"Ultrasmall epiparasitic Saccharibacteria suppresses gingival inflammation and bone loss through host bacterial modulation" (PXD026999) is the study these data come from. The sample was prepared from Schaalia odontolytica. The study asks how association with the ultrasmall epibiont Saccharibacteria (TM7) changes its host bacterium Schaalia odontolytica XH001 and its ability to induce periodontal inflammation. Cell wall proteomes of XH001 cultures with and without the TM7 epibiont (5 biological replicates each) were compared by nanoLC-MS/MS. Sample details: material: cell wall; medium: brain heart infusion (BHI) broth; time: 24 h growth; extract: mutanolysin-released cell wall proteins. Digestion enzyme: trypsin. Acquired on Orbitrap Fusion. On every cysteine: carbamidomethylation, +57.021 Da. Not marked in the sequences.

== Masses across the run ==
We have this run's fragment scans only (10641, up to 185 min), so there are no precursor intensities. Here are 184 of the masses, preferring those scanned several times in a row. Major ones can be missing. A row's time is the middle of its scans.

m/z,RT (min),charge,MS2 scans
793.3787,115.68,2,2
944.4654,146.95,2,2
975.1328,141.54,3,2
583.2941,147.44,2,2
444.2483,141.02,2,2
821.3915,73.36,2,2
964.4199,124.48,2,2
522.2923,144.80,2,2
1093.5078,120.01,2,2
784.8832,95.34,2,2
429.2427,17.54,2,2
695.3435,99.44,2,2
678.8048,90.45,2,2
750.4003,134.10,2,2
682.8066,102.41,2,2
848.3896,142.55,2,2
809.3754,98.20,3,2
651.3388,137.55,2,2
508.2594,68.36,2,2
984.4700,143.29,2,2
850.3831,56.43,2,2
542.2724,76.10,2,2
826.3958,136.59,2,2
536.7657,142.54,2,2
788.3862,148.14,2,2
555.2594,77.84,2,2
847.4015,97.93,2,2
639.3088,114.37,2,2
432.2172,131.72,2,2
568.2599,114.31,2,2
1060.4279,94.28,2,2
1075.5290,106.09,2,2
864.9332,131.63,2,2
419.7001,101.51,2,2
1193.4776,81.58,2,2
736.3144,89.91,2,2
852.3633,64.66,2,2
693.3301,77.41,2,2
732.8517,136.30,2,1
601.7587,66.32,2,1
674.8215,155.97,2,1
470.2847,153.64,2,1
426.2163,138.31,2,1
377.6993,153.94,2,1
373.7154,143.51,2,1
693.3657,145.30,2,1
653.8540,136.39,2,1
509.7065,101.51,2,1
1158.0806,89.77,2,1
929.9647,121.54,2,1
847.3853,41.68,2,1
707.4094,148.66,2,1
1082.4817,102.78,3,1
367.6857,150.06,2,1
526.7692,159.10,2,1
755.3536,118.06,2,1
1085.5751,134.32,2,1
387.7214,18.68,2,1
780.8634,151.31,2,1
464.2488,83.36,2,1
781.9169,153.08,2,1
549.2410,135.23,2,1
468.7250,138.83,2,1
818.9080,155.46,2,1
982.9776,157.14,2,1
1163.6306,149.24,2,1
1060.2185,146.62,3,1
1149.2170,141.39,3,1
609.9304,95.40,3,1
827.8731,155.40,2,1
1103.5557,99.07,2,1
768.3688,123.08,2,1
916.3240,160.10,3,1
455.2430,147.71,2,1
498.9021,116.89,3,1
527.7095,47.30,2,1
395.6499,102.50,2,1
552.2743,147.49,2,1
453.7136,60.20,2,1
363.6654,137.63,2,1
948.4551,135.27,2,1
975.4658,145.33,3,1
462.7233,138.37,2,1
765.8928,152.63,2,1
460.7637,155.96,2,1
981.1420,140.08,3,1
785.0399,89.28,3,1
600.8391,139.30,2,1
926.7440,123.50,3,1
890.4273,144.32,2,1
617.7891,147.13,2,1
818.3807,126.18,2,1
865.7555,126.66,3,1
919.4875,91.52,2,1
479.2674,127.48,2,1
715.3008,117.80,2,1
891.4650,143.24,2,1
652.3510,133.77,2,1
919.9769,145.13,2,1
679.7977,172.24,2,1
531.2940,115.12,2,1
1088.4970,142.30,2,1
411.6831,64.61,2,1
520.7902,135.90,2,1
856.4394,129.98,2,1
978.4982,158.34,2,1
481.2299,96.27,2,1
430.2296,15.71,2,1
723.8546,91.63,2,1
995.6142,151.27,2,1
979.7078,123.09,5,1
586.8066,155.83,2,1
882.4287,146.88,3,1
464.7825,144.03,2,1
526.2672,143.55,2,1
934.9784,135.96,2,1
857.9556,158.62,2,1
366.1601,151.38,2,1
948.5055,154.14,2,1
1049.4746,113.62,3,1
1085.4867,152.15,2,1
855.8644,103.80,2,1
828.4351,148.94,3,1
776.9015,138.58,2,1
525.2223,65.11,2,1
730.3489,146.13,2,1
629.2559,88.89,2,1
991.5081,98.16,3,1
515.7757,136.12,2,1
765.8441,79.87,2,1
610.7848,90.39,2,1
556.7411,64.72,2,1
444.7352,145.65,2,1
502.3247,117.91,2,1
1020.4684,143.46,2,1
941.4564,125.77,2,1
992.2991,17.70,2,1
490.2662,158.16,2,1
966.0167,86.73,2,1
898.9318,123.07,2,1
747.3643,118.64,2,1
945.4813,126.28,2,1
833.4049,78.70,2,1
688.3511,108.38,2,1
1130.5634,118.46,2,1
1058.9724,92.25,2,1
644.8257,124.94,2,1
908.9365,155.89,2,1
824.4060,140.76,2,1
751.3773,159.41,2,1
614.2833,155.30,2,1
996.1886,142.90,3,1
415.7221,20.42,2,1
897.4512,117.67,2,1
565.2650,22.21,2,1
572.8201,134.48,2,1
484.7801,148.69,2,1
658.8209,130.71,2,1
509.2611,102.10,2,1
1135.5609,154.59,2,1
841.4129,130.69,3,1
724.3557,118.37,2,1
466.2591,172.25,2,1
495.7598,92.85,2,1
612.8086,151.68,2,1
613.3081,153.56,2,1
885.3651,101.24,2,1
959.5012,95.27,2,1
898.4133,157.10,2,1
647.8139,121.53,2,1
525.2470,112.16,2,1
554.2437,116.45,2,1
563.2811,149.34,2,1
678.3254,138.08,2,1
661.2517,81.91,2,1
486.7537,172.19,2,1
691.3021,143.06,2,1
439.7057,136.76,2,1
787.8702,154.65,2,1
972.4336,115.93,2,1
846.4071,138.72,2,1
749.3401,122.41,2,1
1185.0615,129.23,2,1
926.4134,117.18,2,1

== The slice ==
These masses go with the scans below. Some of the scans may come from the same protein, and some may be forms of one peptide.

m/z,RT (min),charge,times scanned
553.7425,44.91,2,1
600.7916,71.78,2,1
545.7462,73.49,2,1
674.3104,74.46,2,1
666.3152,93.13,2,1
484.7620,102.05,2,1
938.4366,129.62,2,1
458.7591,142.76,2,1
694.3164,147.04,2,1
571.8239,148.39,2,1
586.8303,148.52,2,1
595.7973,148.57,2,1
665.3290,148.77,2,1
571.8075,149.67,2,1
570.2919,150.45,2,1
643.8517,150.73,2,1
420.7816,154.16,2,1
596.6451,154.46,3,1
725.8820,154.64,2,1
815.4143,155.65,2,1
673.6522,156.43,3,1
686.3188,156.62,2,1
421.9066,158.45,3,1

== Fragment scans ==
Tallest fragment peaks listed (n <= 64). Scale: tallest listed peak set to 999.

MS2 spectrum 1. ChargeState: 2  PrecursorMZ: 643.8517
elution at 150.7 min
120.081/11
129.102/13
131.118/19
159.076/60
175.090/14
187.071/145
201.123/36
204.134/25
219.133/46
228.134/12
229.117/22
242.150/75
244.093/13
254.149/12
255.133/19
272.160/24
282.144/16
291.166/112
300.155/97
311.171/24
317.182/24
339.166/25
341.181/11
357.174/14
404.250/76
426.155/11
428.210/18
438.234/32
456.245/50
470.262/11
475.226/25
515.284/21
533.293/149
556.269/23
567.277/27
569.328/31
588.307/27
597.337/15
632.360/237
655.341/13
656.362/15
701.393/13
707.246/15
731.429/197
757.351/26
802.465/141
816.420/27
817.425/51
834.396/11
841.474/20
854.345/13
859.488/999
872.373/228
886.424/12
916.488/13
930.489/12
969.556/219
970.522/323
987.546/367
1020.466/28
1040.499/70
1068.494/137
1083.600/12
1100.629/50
Assignments: 204.13 (y2 +GK) | 291.17 (y3 +S) | 404.25 (y4 +I) | 533.29 (y5 +E) | 632.36 (y6 +V) | 731.43 (y7 +V) | 802.47 (y8 +A) | 859.49 (y9 +G) | 987.55 (y10 +Q) | 1100.63 (y11 +L) | 187.07 (b2 +DA) | 300.16 (b3 +L) | 428.21 (b4 +Q) | 556.27 (b6 +GA) | 655.34 (b7 +V) | 129.10 (y1-H2O) | 515.28 (y5-H2O) | 841.47 (y9-H2O) | 970.52 (y10-NH3) | 1083.60 (y11-NH3) | 282.14 (b3-H2O) | 159.08 (a2) | 272.16 (a3) | 201.12 (int. IS) | 228.13 (int. GAV) | 229.12 (int. VE) | 242.15 (int. LQ)
Best candidate: DALQGAVVEISGK [99%]
From: Large ribosomal subunit protein bL9 (rplI, A0A0V8RZ27)

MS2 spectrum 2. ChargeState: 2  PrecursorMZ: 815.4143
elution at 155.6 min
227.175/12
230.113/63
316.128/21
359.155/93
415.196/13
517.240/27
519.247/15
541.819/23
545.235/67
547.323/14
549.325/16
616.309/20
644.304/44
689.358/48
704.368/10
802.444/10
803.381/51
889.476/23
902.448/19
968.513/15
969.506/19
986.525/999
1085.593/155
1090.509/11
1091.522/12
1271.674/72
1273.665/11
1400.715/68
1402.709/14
Assignments: 519.25 (y4) | 689.36 (y6 +GL) | 802.44 (y7 +I) | 889.48 (y8 +S) | 986.53 (y9 +P) | 1085.59 (y10 +V) | 1271.67 (y11 +W) | 1400.72 (y12 +E) | 230.11 (b2 +TQ) | 359.16 (b3 +E) | 545.24 (b4 +W) | 644.30 (b5 +V) | 415.20 (y3-NH3) | 968.51 (y9-H2O) | 969.51 (y9-NH3) | 517.24 (a4) | 616.31 (a5) | 316.13 (int. EW)
Best candidate: TQEWVPSIGLSQER [99%]
From: Pyrophosphate--fructose 6-phosphate 1-phosphotransferase (pfp, A0A0V8RT15)

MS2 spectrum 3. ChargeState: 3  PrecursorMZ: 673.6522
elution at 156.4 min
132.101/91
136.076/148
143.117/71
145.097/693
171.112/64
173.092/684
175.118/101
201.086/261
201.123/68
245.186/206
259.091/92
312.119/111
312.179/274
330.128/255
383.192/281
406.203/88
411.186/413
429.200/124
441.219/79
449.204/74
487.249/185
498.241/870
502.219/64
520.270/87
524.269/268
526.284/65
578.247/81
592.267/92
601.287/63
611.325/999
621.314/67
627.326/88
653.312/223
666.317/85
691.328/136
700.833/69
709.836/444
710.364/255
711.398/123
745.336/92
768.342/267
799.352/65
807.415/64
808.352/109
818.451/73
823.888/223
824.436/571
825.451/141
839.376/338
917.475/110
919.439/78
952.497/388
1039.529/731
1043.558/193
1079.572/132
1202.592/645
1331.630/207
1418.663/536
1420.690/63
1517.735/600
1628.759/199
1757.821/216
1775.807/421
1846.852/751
Assignments: 175.12 (y1 +R) | 312.18 (y2 +H) | 441.22 (y3 +E) | 498.24 (y4 +G) | 611.33 (y5 +I) | 824.44 (y7 +NV) | 952.50 (y8 +Q) | 1039.53 (y9 +S) | 520.27 (y9²⁺) | 1202.59 (y10 +Y) | 1331.63 (y11 +E) | 666.32 (y11²⁺) | 1418.66 (y12 +S) | 709.84 (y12²⁺) | 1517.74 (y13 +V) | 823.89 (y14²⁺ +E) | 1775.81 (y15 +E) | 1846.85 (y16 +A) | 173.09 (b2 +TA) | 502.22 (b5 +AEE) | 601.29 (b6 +V) | 807.42 (y7-NH3) | 700.83 (y12-H2O²⁺) | 1628.76 (y14-H2O) | 1757.82 (y15-H2O) | 799.35 (b8-H2O) | 145.10 (a2) | 143.12 (int. IG-CO) | 171.11 (int. IG) | 201.09 (int. AE) | 259.09 (int. EE) | 312.12 (int. AEE-H2O) | 330.13 (int. AEE) | 429.20 (int. AEEV) | 136.08 (imm. Y)
Best candidate: TAAEEVSEYSQNVIGEHR [99%]
From: Pyrophosphate--fructose 6-phosphate 1-phosphotransferase (pfp, A0A0V8RT15)

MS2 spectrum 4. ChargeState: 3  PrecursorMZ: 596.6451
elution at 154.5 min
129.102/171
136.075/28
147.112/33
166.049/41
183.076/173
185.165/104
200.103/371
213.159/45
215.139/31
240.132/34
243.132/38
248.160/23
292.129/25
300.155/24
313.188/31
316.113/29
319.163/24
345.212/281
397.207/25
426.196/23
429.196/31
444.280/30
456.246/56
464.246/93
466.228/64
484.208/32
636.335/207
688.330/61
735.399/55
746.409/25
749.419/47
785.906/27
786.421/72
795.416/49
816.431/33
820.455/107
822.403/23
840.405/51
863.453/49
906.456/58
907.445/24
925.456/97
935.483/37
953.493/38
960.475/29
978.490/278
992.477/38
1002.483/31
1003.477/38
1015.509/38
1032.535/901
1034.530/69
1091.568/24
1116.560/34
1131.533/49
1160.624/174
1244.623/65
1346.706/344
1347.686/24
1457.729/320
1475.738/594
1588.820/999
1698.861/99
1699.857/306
Assignments: 147.11 (y1 +K) | 248.16 (y2 +T) | 345.21 (y3 +P) | 636.34 (y5 +YQ) | 749.42 (y6 +I) | 820.46 (y7 +A) | 935.48 (y8 +D) | 1032.54 (y9 +P) | 1160.62 (y10 +K) | 1475.74 (y13 +EGE) | 1588.82 (y14 +I) | 200.10 (b2 +AQ) | 313.19 (b3 +I) | 129.10 (y1-H2O) | 456.25 (y4-NH3) | 1015.51 (y9-NH3) | 1457.73 (y13-H2O) | 785.91 (y14-H2O²⁺) | 1698.86 (y15-H2O) | 1699.86 (y15-NH3) | 183.08 (b2-NH3) | 215.14 (int. IE-CO) | 243.13 (int. IE) | 292.13 (int. YQ) | 300.16 (int. IEG) | 316.11 (int. EGE) | 397.21 (int. PDAI) | 429.20 (int. IEGE) | 688.33 (int. PDAIYQ) | 136.08 (imm. Y)
Best candidate: AQIEGEKPDAIYQPTK [99%]
From: FAD-dependent oxidoreductase (FOC40_06345, A0A857A6R3)

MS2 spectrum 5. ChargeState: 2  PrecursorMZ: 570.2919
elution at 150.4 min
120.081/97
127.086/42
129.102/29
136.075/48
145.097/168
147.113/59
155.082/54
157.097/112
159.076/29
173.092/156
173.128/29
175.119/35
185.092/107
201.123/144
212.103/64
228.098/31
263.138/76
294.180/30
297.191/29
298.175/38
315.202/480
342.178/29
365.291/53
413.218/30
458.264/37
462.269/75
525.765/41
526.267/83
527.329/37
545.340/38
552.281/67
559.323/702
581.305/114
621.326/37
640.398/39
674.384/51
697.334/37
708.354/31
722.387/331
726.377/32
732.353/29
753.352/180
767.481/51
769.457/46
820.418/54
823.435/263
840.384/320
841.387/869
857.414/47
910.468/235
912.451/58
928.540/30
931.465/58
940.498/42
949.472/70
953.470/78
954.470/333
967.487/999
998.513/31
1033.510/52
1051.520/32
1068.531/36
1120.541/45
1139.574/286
Assignments: 147.11 (y1 +K) | 315.20 (y3 +PA) | 462.27 (y4 +F) | 559.32 (y5 +P) | 722.39 (y6 +Y) | 823.44 (y7 +T) | 910.47 (y8 +S) | 967.49 (y9 +G) | 1068.53 (y10 +T) | 173.09 (b2 +AT) | 129.10 (y1-H2O) | 201.12 (y2-NH3) | 297.19 (y3-H2O) | 298.18 (y3-NH3) | 949.47 (y9-H2O) | 525.77 (y10-H2O²⁺) | 155.08 (b2-H2O) | 212.10 (b3-H2O) | 145.10 (a2) | 1139.57 (p) | 159.08 (int. TG) | 413.22 (int. PFPA) | 120.08 (imm. F) | 136.08 (imm. Y)
Best candidate: ATGSTYPFPAK [99%]
From: FAD-dependent oxidoreductase (FOC40_06345, A0A857A6R3)

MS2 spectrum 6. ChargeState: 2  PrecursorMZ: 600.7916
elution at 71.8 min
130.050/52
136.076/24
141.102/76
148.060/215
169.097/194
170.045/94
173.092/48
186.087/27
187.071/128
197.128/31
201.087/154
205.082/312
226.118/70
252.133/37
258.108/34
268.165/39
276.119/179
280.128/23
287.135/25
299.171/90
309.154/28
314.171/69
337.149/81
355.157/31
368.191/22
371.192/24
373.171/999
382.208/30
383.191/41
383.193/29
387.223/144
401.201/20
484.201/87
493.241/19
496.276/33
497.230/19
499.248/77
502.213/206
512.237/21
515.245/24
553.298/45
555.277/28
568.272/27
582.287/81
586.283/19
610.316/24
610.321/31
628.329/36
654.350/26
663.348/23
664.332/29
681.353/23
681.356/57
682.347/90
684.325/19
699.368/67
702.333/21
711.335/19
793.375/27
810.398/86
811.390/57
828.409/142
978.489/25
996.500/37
Assignments: 148.06 (y1 +E) | 205.08 (y2 +G) | 276.12 (y3 +A) | 373.17 (y4 +P) | 502.21 (y5 +E) | 702.33 (y7 +TV) | 201.09 (b2 +AE) | 314.17 (b3 +I) | 371.19 (b4 +G) | 499.25 (b5 +Q) | 699.37 (b7 +TV) | 828.41 (b8 +E) | 996.50 (b10 +PA) | 130.05 (y1-H2O) | 187.07 (y2-H2O) | 258.11 (y3-H2O) | 355.16 (y4-H2O) | 484.20 (y5-H2O) | 684.33 (y7-H2O) | 582.29 (b6-H2O) | 681.36 (b7-H2O) | 810.40 (b8-H2O) | 811.39 (b8-NH3) | 978.49 (b10-H2O) | 173.09 (a2) | 141.10 (int. PA-CO) | 169.10 (int. PA) | 186.09 (int. GQ) | 226.12 (int. PAG) | 287.14 (int. GQT) | 299.17 (int. IGQ)
Best candidate: AEIGQTVEPAGE [99%]
From: Pyrophosphate--fructose 6-phosphate 1-phosphotransferase (pfp, A0A0V8RT15)

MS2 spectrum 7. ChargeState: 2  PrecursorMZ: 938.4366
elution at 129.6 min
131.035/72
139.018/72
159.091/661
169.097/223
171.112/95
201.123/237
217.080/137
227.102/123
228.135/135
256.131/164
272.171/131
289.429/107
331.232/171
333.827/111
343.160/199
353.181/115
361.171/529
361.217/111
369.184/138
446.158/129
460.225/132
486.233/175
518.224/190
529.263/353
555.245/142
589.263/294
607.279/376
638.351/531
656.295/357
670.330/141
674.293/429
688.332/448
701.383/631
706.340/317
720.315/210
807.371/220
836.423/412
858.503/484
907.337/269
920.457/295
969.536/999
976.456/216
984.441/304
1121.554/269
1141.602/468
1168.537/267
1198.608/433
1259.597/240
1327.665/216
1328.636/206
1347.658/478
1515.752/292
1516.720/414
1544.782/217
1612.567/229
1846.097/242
Assignments: 331.23 (y3 +ALK) | 969.54 (y9) | 1141.60 (y11 +GD) | 1198.61 (y12 +G) | 1327.67 (y13 +E) | 907.34 (b10) | 807.37 (y16-NH3²⁺)
Best candidate: SSASSEEGGDPADQVQALK [85%]; other [15%]
From: Ribonuclease E (FOC40_05100, A0A857A9X4)

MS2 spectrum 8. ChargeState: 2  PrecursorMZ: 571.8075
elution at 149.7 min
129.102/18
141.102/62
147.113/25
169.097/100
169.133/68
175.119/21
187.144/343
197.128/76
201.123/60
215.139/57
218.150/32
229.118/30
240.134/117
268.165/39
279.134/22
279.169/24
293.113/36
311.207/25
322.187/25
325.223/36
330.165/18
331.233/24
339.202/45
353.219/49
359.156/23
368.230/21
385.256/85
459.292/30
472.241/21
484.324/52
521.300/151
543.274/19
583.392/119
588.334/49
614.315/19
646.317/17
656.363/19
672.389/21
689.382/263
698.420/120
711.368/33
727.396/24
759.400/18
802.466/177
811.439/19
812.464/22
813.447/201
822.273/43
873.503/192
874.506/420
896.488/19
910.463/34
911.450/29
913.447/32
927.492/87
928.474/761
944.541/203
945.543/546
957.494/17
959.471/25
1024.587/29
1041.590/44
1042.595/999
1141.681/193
Assignments: 175.12 (y1 +R) | 385.26 (y3 +PI) | 484.32 (y4 +V) | 583.39 (y5 +V) | 698.42 (y6 +D) | 813.45 (y7 +N[+0.9840]) | 928.47 (y8 +D) | 215.14 (b2 +TI) | 330.17 (b3 +D) | 368.23 (y3-NH3) | 910.46 (y8-H2O) | 911.45 (y8-NH3) | 197.13 (b2-H2O) | 187.14 (a2)
Best candidate: TIDN[+0.9840]DVVPIR [99%]
From: Pyrophosphate--fructose 6-phosphate 1-phosphotransferase (pfp, A0A0V8RT15)

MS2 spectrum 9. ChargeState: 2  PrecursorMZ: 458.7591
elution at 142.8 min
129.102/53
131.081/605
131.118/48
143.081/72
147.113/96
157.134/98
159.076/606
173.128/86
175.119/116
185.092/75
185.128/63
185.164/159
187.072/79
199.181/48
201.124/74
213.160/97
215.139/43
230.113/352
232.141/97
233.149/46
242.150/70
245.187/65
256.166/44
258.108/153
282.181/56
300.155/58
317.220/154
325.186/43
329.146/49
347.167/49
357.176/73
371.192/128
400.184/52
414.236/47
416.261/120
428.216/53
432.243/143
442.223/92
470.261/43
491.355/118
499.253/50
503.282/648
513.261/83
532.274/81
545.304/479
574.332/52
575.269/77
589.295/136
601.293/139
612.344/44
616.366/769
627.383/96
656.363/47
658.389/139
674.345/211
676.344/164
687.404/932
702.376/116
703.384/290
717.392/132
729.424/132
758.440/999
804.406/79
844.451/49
Assignments: 147.11 (y1 +K) | 317.22 (y3 +AV) | 432.24 (y4 +D) | 503.28 (y5 +A) | 616.37 (y6 +I) | 687.40 (y7 +A) | 758.44 (y8 +A) | 159.08 (b2 +SA) | 230.11 (b3 +A) | 414.24 (b5 +AI) | 129.10 (y1-H2O) | 131.08 (a2) | 143.08 (int. AA) | 157.13 (int. AI-CO) | 185.13 (int. AI) | 187.07 (int. AD) | 256.17 (int. AAI) | 258.11 (int. ADA) | 300.16 (int. IAD) | 357.18 (int. ADAV) | 371.19 (int. AIAD)
Best candidate: SAAAIADAVK [99%]
From: Large ribosomal subunit protein bL9 (rplI, A0A0V8RZ27)

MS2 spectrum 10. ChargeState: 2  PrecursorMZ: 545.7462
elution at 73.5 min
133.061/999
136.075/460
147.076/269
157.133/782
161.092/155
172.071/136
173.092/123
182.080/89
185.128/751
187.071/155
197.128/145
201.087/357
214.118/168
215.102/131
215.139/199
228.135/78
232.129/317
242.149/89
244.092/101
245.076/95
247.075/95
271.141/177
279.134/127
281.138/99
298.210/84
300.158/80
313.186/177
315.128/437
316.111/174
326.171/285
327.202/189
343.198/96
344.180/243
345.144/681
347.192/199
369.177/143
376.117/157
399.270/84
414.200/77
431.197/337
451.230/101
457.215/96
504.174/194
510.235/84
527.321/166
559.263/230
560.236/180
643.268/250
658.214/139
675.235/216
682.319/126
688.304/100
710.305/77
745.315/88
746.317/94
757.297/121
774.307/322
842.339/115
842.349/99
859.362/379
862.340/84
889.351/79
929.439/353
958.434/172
Assignments: 133.06 (y1 +N) | 232.13 (y2 +V) | 185.13 (b2 +AI) | 431.20 (b4 +MD) | 560.24 (b5 +E) | 688.30 (b6 +Q) | 745.32 (b7 +G) | 859.36 (b8 +N) | 958.43 (b9 +V) | 214.12 (y2-H2O) | 215.10 (y2-NH3) | 643.27 (y6-NH3) | 757.30 (y7-H2O) | 889.35 (y8-NH3) | 842.34 (b8-NH3) | 157.13 (a2) | 271.14 (int. GNV) | 315.13 (int. EQG) | 376.12 (int. MDE) | 504.17 (int. MDEQ)
Best candidate: AIMDEQGNVN [99%]
From: Pyrophosphate--fructose 6-phosphate 1-phosphotransferase (pfp, A0A0V8RT15)

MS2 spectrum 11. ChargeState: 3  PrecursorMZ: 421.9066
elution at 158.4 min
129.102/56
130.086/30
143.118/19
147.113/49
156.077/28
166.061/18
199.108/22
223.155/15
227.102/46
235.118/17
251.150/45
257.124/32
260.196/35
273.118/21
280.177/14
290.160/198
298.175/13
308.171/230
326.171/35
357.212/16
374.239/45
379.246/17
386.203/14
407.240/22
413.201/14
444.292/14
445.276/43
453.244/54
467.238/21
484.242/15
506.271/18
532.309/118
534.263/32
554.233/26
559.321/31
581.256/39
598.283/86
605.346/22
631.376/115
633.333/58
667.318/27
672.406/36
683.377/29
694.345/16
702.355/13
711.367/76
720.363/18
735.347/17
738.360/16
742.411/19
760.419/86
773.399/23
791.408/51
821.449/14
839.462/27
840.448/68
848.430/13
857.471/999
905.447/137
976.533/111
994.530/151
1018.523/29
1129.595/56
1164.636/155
Assignments: 147.11 (y1 +K) | 260.20 (y2 +L) | 374.24 (y3 +N) | 445.28 (y4 +A) | 532.31 (y5 +S) | 631.38 (y6 +V) | 760.42 (y7 +E) | 857.47 (y8 +P) | 994.53 (y9 +H) | 1164.64 (y11 +GL) | 407.24 (b4) | 633.33 (b6 +PE) | 130.09 (y1-NH3) | 357.21 (y3-NH3) | 742.41 (y7-H2O) | 839.46 (y8-H2O) | 840.45 (y8-NH3) | 129.10 (a2) | 379.25 (a4) | 199.11 (int. PE-CO) | 223.16 (int. LH-CO) | 227.10 (int. PE) | 235.12 (int. HP) | 251.15 (int. LH) | 273.12 (int. SAN) | 308.17 (int. GLH) | 326.17 (int. PEV) | 386.20 (int. SANL) | 413.20 (int. PEVS) | 484.24 (int. PEVSA) | 598.28 (int. PEVSAN)
Best candidate: VGLHPEVSANLK [99%]
From: Large ribosomal subunit protein bL9 (rplI, A0A0V8RZ27)

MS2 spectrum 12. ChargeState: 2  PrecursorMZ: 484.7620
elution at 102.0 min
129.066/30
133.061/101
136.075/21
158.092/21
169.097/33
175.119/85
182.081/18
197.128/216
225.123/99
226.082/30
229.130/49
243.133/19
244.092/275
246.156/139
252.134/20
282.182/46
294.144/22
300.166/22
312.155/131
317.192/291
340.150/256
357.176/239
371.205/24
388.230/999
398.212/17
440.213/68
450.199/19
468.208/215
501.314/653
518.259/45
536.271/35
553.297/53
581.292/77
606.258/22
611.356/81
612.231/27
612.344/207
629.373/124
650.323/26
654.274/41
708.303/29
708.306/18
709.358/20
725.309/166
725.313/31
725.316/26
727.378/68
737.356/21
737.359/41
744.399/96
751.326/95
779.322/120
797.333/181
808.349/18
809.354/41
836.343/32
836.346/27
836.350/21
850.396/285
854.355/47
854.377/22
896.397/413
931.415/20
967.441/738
Assignments: 175.12 (y1 +R) | 246.16 (y2 +A) | 317.19 (y3 +A) | 388.23 (y4 +A) | 501.31 (y5 +I) | 629.37 (y6 +Q) | 744.40 (y7 +D) | 225.12 (b2 +[-17.0265]-QI) | 340.15 (b3 +D) | 468.21 (b4 +Q) | 581.29 (b5 +I) | 158.09 (y1-NH3) | 229.13 (y2-NH3) | 300.17 (y3-NH3) | 371.21 (y4-NH3) | 612.34 (y6-NH3) | 727.38 (y7-NH3) | 450.20 (b4-H2O) | 197.13 (a2) | 312.16 (a3) | 440.21 (a4) | 553.30 (a5) | 244.09 (int. DQ) | 357.18 (int. IDQ)
Best candidate: [-17.0265]-QIDQIAAAR [99%]
From: Large ribosomal subunit protein bL9 (rplI, A0A0V8RZ27)

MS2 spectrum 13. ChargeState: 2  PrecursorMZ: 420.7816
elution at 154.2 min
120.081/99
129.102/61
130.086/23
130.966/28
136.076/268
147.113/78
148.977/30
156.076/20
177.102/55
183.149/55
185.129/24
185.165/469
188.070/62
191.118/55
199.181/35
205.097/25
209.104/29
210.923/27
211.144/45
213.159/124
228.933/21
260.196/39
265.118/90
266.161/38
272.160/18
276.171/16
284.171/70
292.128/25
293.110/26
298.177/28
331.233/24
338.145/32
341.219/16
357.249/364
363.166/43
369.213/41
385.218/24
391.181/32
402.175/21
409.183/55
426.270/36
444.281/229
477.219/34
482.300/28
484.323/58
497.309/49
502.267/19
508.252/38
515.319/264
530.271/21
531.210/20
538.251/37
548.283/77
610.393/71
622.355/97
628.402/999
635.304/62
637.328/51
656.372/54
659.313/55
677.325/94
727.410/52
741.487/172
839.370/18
Assignments: 147.11 (y1 +K) | 260.20 (y2 +I) | 357.25 (y3 +P) | 444.28 (y4 +S) | 515.32 (y5 +A) | 628.40 (y6 +I) | 741.49 (y7 +I) | 213.16 (b2 +VI) | 129.10 (y1-H2O) | 130.09 (y1-NH3) | 426.27 (y4-H2O) | 497.31 (y5-H2O) | 610.39 (y6-H2O) | 185.17 (a2) | 183.15 (int. PI-CO) | 185.13 (int. IA) | 211.14 (int. PI) | 272.16 (int. IAS) | 298.18 (int. SPI) | 369.21 (int. IASP)
Best candidate: VIIASPIK [99%]
From: Large ribosomal subunit protein bL9 (rplI, A0A0V8RZ27)

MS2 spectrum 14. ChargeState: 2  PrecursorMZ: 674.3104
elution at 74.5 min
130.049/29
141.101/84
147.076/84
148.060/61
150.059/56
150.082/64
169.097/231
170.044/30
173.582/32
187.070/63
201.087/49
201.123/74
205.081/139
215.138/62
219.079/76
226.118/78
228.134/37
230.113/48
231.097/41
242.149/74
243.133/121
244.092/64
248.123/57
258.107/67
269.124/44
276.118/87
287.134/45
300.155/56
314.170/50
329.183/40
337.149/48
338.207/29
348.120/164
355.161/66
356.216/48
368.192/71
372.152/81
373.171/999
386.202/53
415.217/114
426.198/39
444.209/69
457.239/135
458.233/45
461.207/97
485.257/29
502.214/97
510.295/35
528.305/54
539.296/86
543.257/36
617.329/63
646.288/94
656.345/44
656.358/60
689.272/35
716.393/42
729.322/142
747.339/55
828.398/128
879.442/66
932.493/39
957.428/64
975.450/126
Compared with scan 6, this peptide measures about 147.04 Da heavier. Recurring here: that scan's y1, y2, y3, y4 and y5. Moved by the same mass: that scan's b2 to 348.12 (b3 here), b3 to 461.21 (b4 here), b5 to 646.29 (b6 here), b8 to 975.45 (b9 here).
Assignments: 148.06 (y1 +E) | 205.08 (y2 +G) | 276.12 (y3 +A) | 373.17 (y4 +P) | 502.21 (y5 +E) | 219.08 (b2 +M[+15.9949]A) | 348.12 (b3 +E) | 461.21 (b4 +I) | 646.29 (b6 +GQ) | 747.34 (b7 +T) | 975.45 (b9 +VE) | 130.05 (y1-H2O) | 187.07 (y2-H2O) | 258.11 (y3-H2O) | 355.16 (y4-H2O) | 729.32 (b7-H2O) | 828.40 (b8-H2O) | 957.43 (b9-H2O) | 141.10 (int. PA-CO) | 169.10 (int. PA) | 201.09 (int. AE) | 201.12 (int. TV) | 215.14 (int. EI-CO) | 226.12 (int. PAG) | 230.11 (int. QT) | 243.13 (int. EI) | 269.12 (int. GQT-H2O) | 287.13 (int. GQT) | 300.16 (int. EIG) | 314.17 (int. AEI) | 329.18 (int. QTV) | 386.20 (int. GQTV)
Best candidate: M[+15.9949]AEIGQTVEPAGE [99%]
From: Pyrophosphate--fructose 6-phosphate 1-phosphotransferase (pfp, A0A0V8RT15)

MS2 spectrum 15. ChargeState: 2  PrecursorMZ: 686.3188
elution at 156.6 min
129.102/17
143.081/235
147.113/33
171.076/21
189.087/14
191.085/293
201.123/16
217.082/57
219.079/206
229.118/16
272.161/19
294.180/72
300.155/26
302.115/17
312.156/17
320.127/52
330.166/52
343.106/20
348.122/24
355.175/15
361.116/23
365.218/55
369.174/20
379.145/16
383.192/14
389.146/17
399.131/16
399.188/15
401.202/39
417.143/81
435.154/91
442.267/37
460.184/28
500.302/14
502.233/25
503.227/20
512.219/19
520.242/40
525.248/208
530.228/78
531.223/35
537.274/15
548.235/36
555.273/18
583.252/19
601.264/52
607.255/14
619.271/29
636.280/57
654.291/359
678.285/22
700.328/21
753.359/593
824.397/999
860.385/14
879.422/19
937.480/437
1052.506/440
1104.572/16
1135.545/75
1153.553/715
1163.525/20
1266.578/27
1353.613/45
Assignments: 147.11 (y1 +K) | 294.18 (y2 +F) | 365.22 (y3 +A) | 525.25 (y4 +C) | 654.29 (y5 +E) | 753.36 (y6 +V) | 824.40 (y7 +A) | 937.48 (y8 +L) | 1052.51 (y9 +D) | 1153.55 (y10 +T) | 219.08 (b2 +SM) | 320.13 (b3 +T) | 435.15 (b4 +D) | 548.24 (b5 +L) | 619.27 (b6 +A) | 129.10 (y1-H2O) | 636.28 (y5-H2O) | 1135.55 (y10-H2O) | 1266.58 (y11-H2O) | 302.12 (b3-H2O) | 417.14 (b4-H2O) | 530.23 (b5-H2O) | 601.26 (b6-H2O) | 700.33 (b7-H2O) | 191.09 (a2) | 520.24 (a5) | 189.09 (int. TD-CO) | 201.12 (int. DL-CO) | 217.08 (int. TD) | 229.12 (int. DL) | 300.16 (int. DLA) | 312.16 (int. TDL-H2O) | 330.17 (int. TDL) | 343.11 (int. ECA-H2O) | 348.12 (int. MTD) | 361.12 (int. ECA) | 379.15 (int. CAF) | 389.15 (int. VEC) | 401.20 (int. TDLA) | 460.18 (int. AVEC)
Best candidate: SMTDLAVECAFK [99%]
From: Pyrophosphate--fructose 6-phosphate 1-phosphotransferase (pfp, A0A0V8RT15)

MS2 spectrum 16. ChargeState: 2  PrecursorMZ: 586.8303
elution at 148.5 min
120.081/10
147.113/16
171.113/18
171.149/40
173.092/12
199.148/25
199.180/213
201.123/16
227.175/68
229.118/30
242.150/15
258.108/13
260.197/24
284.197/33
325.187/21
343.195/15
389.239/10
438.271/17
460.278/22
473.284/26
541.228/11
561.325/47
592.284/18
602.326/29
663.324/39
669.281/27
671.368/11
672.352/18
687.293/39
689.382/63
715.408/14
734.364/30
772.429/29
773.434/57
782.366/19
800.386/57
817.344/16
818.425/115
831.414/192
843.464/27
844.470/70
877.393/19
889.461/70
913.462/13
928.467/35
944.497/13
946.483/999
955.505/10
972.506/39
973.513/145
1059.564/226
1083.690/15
Assignments: 147.11 (y1 +K) | 260.20 (y2 +I) | 389.24 (y3 +E) | 460.28 (y4 +A) | 561.33 (y5 +T) | 689.38 (y6 +Q) | 818.43 (y7 +E) | 889.46 (y8 +A) | 946.48 (y9 +G) | 1059.56 (y10 +L) | 227.18 (b2 +IL) | 284.20 (b3 +G) | 913.46 (b9) | 671.37 (y6-H2O) | 672.35 (y6-NH3) | 928.47 (y9-H2O) | 199.18 (a2) | 171.11 (int. LG) | 173.09 (int. TA) | 242.15 (int. LGA) | 258.11 (int. EQ)
Best candidate: ILGAEQTAEIK [99%]
From: FAD-dependent oxidoreductase (FOC40_06345, A0A857A6R3)

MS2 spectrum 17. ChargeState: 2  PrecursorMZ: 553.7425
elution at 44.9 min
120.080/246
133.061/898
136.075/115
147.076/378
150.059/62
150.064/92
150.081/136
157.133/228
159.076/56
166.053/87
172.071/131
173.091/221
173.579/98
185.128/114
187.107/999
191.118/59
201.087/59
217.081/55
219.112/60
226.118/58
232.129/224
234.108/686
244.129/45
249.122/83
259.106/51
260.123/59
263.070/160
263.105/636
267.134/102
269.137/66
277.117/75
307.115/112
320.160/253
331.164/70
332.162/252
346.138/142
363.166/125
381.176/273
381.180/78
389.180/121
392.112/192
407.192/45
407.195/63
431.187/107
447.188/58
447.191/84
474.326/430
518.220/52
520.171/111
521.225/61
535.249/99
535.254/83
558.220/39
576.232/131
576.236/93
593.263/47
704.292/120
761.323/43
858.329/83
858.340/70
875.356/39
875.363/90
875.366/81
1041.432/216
Against scan 10, this peptide measures about 15.99 Da heavier. The peaks in common include that scan's b2, y1 and y2. Moved by the same mass: scan 10's b4 to 447.19, b5 to 576.23, b6 to 704.29, b8 to 875.36.
Assignments: 133.06 (y1 +N) | 232.13 (y2 +V) | 185.13 (b2 +AI) | 332.16 (b3 +M[+15.9949]) | 447.19 (b4 +D) | 576.23 (b5 +E) | 704.29 (b6 +Q) | 875.36 (b8 +GN) | 558.22 (b5-H2O) | 858.33 (b8-NH3) | 157.13 (a2) | 392.11 (int. M[+15.9949]DE) | 520.17 (int. M[+15.9949]DEQ)
Best candidate: AIM[+15.9949]DEQGNVN [99%]
From: Pyrophosphate--fructose 6-phosphate 1-phosphotransferase (pfp, A0A0V8RT15)

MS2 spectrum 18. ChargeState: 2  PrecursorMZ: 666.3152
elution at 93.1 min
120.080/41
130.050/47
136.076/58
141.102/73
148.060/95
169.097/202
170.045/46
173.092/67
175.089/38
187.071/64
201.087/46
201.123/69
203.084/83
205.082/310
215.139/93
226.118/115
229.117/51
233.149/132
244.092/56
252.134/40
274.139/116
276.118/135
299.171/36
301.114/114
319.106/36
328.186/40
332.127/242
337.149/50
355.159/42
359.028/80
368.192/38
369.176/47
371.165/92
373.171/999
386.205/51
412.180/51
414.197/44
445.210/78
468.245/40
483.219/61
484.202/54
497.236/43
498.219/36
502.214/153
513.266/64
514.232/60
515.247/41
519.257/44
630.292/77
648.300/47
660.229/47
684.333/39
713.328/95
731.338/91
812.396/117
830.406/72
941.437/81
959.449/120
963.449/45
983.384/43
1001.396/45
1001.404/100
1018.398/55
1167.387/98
Against scan 14, this peptide measures about 15.99 Da lighter. Shared peaks include scan 14's y1, y2, y3, y4 and y5. Moved by the same mass: that scan's b2 to 203.08, b3 to 332.13, b4 to 445.21, b6 to 630.29, b7 to 731.34.
Assignments: 148.06 (y1 +E) | 205.08 (y2 +G) | 276.12 (y3 +A) | 373.17 (y4 +P) | 502.21 (y5 +E) | 203.08 (b2 +MA) | 332.13 (b3 +E) | 445.21 (b4 +I) | 630.29 (b6 +GQ) | 731.34 (b7 +T) | 830.41 (b8 +V) | 959.45 (b9 +E) | 130.05 (y1-H2O) | 187.07 (y2-H2O) | 355.16 (y4-H2O) | 484.20 (y5-H2O) | 713.33 (b7-H2O) | 812.40 (b8-H2O) | 941.44 (b9-H2O) | 175.09 (a2) | 141.10 (int. PA-CO) | 169.10 (int. PA) | 173.09 (int. AE-CO) | 201.09 (int. AE) | 201.12 (int. TV) | 226.12 (int. PAG) | 229.12 (int. VE) | 299.17 (int. IGQ) | 386.21 (int. GQTV)
Best candidate: MAEIGQTVEPAGE [90%]
From: Pyrophosphate--fructose 6-phosphate 1-phosphotransferase (pfp, A0A0V8RT15)

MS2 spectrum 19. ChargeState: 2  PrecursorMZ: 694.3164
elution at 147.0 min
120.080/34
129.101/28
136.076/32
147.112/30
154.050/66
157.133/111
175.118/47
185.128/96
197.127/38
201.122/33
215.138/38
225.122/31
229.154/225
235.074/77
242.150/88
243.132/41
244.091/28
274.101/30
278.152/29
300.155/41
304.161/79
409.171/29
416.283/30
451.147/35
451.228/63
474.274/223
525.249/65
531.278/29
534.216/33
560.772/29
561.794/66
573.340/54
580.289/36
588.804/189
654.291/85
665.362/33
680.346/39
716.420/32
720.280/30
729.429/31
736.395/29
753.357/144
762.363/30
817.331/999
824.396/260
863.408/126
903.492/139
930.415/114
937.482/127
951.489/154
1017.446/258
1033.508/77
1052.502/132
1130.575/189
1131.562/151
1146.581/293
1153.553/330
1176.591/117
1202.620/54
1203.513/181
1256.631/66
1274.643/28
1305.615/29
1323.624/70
Relative to scan 15, this peptide measures about 16.00 Da heavier. The peaks in common include that scan's y1, y4, y5, y6, y7, y8, y9 and y10. Moved by the same mass: scan 15's b2 to 235.07, b4 to 451.15.
Assignments: 147.11 (y1 +K) | 525.25 (y4 +CAF) | 654.29 (y5 +E) | 753.36 (y6 +V) | 824.40 (y7 +A) | 937.48 (y8 +L) | 1052.50 (y9 +D) | 1153.55 (y10 +T) | 235.07 (b2 +SM[+15.9949]) | 451.15 (b4 +TD) | 129.10 (y1-H2O) | 300.16 (int. DLA) | 120.08 (imm. F)
Best candidate: SM[+15.9949]TDLAVECAFK [99%]
From: Pyrophosphate--fructose 6-phosphate 1-phosphotransferase (pfp, A0A0V8RT15)

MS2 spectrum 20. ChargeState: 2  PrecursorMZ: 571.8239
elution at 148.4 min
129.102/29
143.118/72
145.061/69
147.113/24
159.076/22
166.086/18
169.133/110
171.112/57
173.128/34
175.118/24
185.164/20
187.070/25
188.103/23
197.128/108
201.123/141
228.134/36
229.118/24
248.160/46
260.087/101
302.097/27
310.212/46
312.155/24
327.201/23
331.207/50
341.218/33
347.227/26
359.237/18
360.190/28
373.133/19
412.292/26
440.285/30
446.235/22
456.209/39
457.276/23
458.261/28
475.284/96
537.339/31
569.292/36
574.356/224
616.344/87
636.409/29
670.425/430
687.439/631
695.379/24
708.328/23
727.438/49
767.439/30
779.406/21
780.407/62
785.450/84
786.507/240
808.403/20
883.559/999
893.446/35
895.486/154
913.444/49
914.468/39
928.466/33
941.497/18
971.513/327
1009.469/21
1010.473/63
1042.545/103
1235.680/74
Assignments: 147.11 (y1 +K) | 248.16 (y2 +T) | 347.23 (y3 +V) | 475.28 (y4 +Q) | 574.36 (y5 +V) | 687.44 (y6 +L) | 786.51 (y7 +V) | 883.56 (y8 +P) | 145.06 (b2 +SG) | 260.09 (b3 +D) | 456.21 (b5 +PV) | 569.29 (b6 +L) | 895.49 (b9 +VQV) | 129.10 (y1-H2O) | 457.28 (y4-H2O) | 458.26 (y4-NH3) | 169.13 (int. PV-CO) | 173.13 (int. VT-CO) | 197.13 (int. PV) | 201.12 (int. VT) | 228.13 (int. VQ) | 310.21 (int. PVL) | 312.16 (int. DPV) | 327.20 (int. VQV) | 341.22 (int. LVQ) | 440.29 (int. VLVQ) | 537.34 (int. PVLVQ) | 636.41 (int. PVLVQV)
Best candidate: SGDPVLVQVTK [99%]
From: Ribonuclease E (FOC40_05100, A0A857A9X4)

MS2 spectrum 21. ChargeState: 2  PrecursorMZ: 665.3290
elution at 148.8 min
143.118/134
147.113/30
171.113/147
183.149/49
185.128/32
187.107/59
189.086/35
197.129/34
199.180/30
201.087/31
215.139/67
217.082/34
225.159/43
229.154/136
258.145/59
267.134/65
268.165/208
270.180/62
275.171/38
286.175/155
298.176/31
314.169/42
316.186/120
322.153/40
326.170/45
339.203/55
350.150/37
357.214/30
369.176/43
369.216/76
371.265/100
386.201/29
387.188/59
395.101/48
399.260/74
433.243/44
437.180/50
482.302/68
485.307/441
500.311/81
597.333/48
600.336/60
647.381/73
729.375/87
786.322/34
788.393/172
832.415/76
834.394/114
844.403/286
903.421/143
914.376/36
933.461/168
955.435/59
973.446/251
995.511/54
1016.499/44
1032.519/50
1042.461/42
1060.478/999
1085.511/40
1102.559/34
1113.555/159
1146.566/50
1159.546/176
Assignments: 147.11 (y1 +K) | 275.17 (y2 +Q) | 485.31 (y4 +PL) | 600.34 (y5 +D) | 729.38 (y6 +E) | 844.40 (y7 +D) | 973.45 (y8 +E) | 1060.48 (y9 +S) | 1159.55 (y10 +V) | 171.11 (b2 +GL) | 270.18 (b3 +V) | 357.21 (b4 +S) | 258.15 (y2-NH3) | 955.44 (y8-H2O) | 1042.46 (y9-H2O) | 339.20 (b4-H2O) | 143.12 (a2) | 187.11 (int. VS) | 189.09 (int. SE-CO) | 217.08 (int. SE) | 326.17 (int. DPL)
Best candidate: GLVSEDEDPLQK [99%]
From: Pyrophosphate--fructose 6-phosphate 1-phosphotransferase (pfp, A0A0V8RT15)

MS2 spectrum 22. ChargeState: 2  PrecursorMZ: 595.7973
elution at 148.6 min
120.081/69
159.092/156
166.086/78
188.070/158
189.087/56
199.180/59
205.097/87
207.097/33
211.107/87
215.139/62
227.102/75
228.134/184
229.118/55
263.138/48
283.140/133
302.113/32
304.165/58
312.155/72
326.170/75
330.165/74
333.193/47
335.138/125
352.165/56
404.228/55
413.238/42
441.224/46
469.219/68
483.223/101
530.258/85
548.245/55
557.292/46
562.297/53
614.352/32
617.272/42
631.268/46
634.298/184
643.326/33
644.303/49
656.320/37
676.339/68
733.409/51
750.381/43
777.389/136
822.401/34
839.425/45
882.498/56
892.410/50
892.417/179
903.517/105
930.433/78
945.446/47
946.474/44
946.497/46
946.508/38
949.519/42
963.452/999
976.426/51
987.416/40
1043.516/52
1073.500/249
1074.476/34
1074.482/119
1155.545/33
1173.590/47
Assignments: 166.09 (y1 +F) | 352.17 (y2 +W) | 634.30 (y5 +PGQ) | 229.12 (b2 +LD) | 330.17 (b3 +T) | 557.29 (b5 +IN) | 839.43 (b8 +PGQ) | 617.27 (y5-NH3) | 945.45 (y8-NH3) | 211.11 (b2-H2O) | 312.16 (b3-H2O) | 822.40 (b8-NH3) | 120.08 (imm. F) | 159.09 (imm. W)
Best candidate: LDTINPGQWF [99%]
From: Pyrophosphate--fructose 6-phosphate 1-phosphotransferase (pfp, A0A0V8RT15)

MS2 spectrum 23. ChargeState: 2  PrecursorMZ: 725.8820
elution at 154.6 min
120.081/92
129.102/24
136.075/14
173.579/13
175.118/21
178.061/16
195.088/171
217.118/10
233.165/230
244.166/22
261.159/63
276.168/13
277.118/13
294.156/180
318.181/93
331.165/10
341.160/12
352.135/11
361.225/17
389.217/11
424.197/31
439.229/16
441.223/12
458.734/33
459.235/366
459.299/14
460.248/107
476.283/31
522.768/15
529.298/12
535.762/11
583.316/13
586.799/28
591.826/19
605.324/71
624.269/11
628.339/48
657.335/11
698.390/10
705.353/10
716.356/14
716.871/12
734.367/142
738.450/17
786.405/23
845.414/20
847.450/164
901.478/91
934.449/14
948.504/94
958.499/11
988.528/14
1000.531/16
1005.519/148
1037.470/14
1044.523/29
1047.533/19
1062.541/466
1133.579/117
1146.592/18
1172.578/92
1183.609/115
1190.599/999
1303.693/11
Assignments: 175.12 (y1 +R) | 276.17 (y2 +T) | 476.28 (y4 +TV) | 605.32 (y5 +E) | 734.37 (y6 +E) | 847.45 (y7 +L) | 948.50 (y8 +T) | 1005.52 (y9 +G) | 1062.54 (y10 +G) | 1133.58 (y11 +A) | 1190.60 (y12 +G) | 1303.69 (y13 +I) | 261.16 (b2 +FI) | 318.18 (b3 +G) | 389.22 (b4 +A) | 716.36 (y6-H2O) | 1044.52 (y10-H2O) | 522.77 (y10-H2O²⁺) | 1172.58 (y12-H2O) | 586.80 (y12-H2O²⁺) | 233.17 (a2) | 361.23 (a4) | 716.87 (p-H2O²⁺) | 120.08 (imm. F)
Best candidate: FIGAGGTLEETVTR [99%]
From: Ribonuclease E (FOC40_05100, A0A857A9X4)

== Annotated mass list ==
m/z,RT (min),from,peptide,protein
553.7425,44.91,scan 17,AIM[+15.9949]DEQGNVN,pfp
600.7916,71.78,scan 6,AEIGQTVEPAGE,pfp
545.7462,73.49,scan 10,AIMDEQGNVN,pfp
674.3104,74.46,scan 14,M[+15.9949]AEIGQTVEPAGE,pfp
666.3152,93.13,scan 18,MAEIGQTVEPAGE,pfp
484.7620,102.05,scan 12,[-17.0265]-QIDQIAAAR,rplI
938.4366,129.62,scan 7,SSASSEEGGDPADQVQALK,Ribonuclease E (A0A857A9X4)
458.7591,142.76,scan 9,SAAAIADAVK,rplI
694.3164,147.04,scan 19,SM[+15.9949]TDLAVECAFK,pfp
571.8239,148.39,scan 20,SGDPVLVQVTK,Ribonuclease E (A0A857A9X4)
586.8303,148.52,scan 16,ILGAEQTAEIK,FAD-dependent oxidoreductase (A0A857A6R3)
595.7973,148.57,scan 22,LDTINPGQWF,pfp
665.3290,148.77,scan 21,GLVSEDEDPLQK,pfp
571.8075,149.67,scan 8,TIDN[+0.9840]DVVPIR,pfp
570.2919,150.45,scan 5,ATGSTYPFPAK,FAD-dependent oxidoreductase (A0A857A6R3)
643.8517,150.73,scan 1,DALQGAVVEISGK,rplI
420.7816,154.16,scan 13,VIIASPIK,rplI
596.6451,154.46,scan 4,AQIEGEKPDAIYQPTK,FAD-dependent oxidoreductase (A0A857A6R3)
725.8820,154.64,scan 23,FIGAGGTLEETVTR,Ribonuclease E (A0A857A9X4)
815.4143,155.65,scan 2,TQEWVPSIGLSQER,pfp
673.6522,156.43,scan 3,TAAEEVSEYSQNVIGEHR,pfp
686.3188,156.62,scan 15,SMTDLAVECAFK,pfp
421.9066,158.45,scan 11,VGLHPEVSANLK,rplI

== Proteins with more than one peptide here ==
- Scans 1, 9, 11, 12 and 13: 5 peptides of Large ribosomal subunit protein bL9 (rplI, A0A0V8RZ27). These scans cover residues 49-57, 73-85, 97-106, 118-125 and 134-145 of its 152 residues.
- Scans 2, 3, 6, 8, 10, 14, 15, 17, 18, 19, 21 and 22: 9 peptides of Pyrophosphate--fructose 6-phosphate 1-phosphotransferase (pfp, A0A0V8RT15). These scans cover residues 92-103, 150-159, 166-183, 216-229, 253-262, 295-304, 341-352 and 393-405 of its 405 residues.
- Scans 4, 5 and 16: 3 peptides of FAD-dependent oxidoreductase (FOC40_06345, A0A857A6R3). These scans cover residues 96-106, 299-314 and 339-349 of its 365 residues.
- Scans 7, 20 and 23: 3 peptides of Ribonuclease E (FOC40_05100, A0A857A9X4). These scans cover residues 164-182, 311-321 and 522-535 of its 936 residues.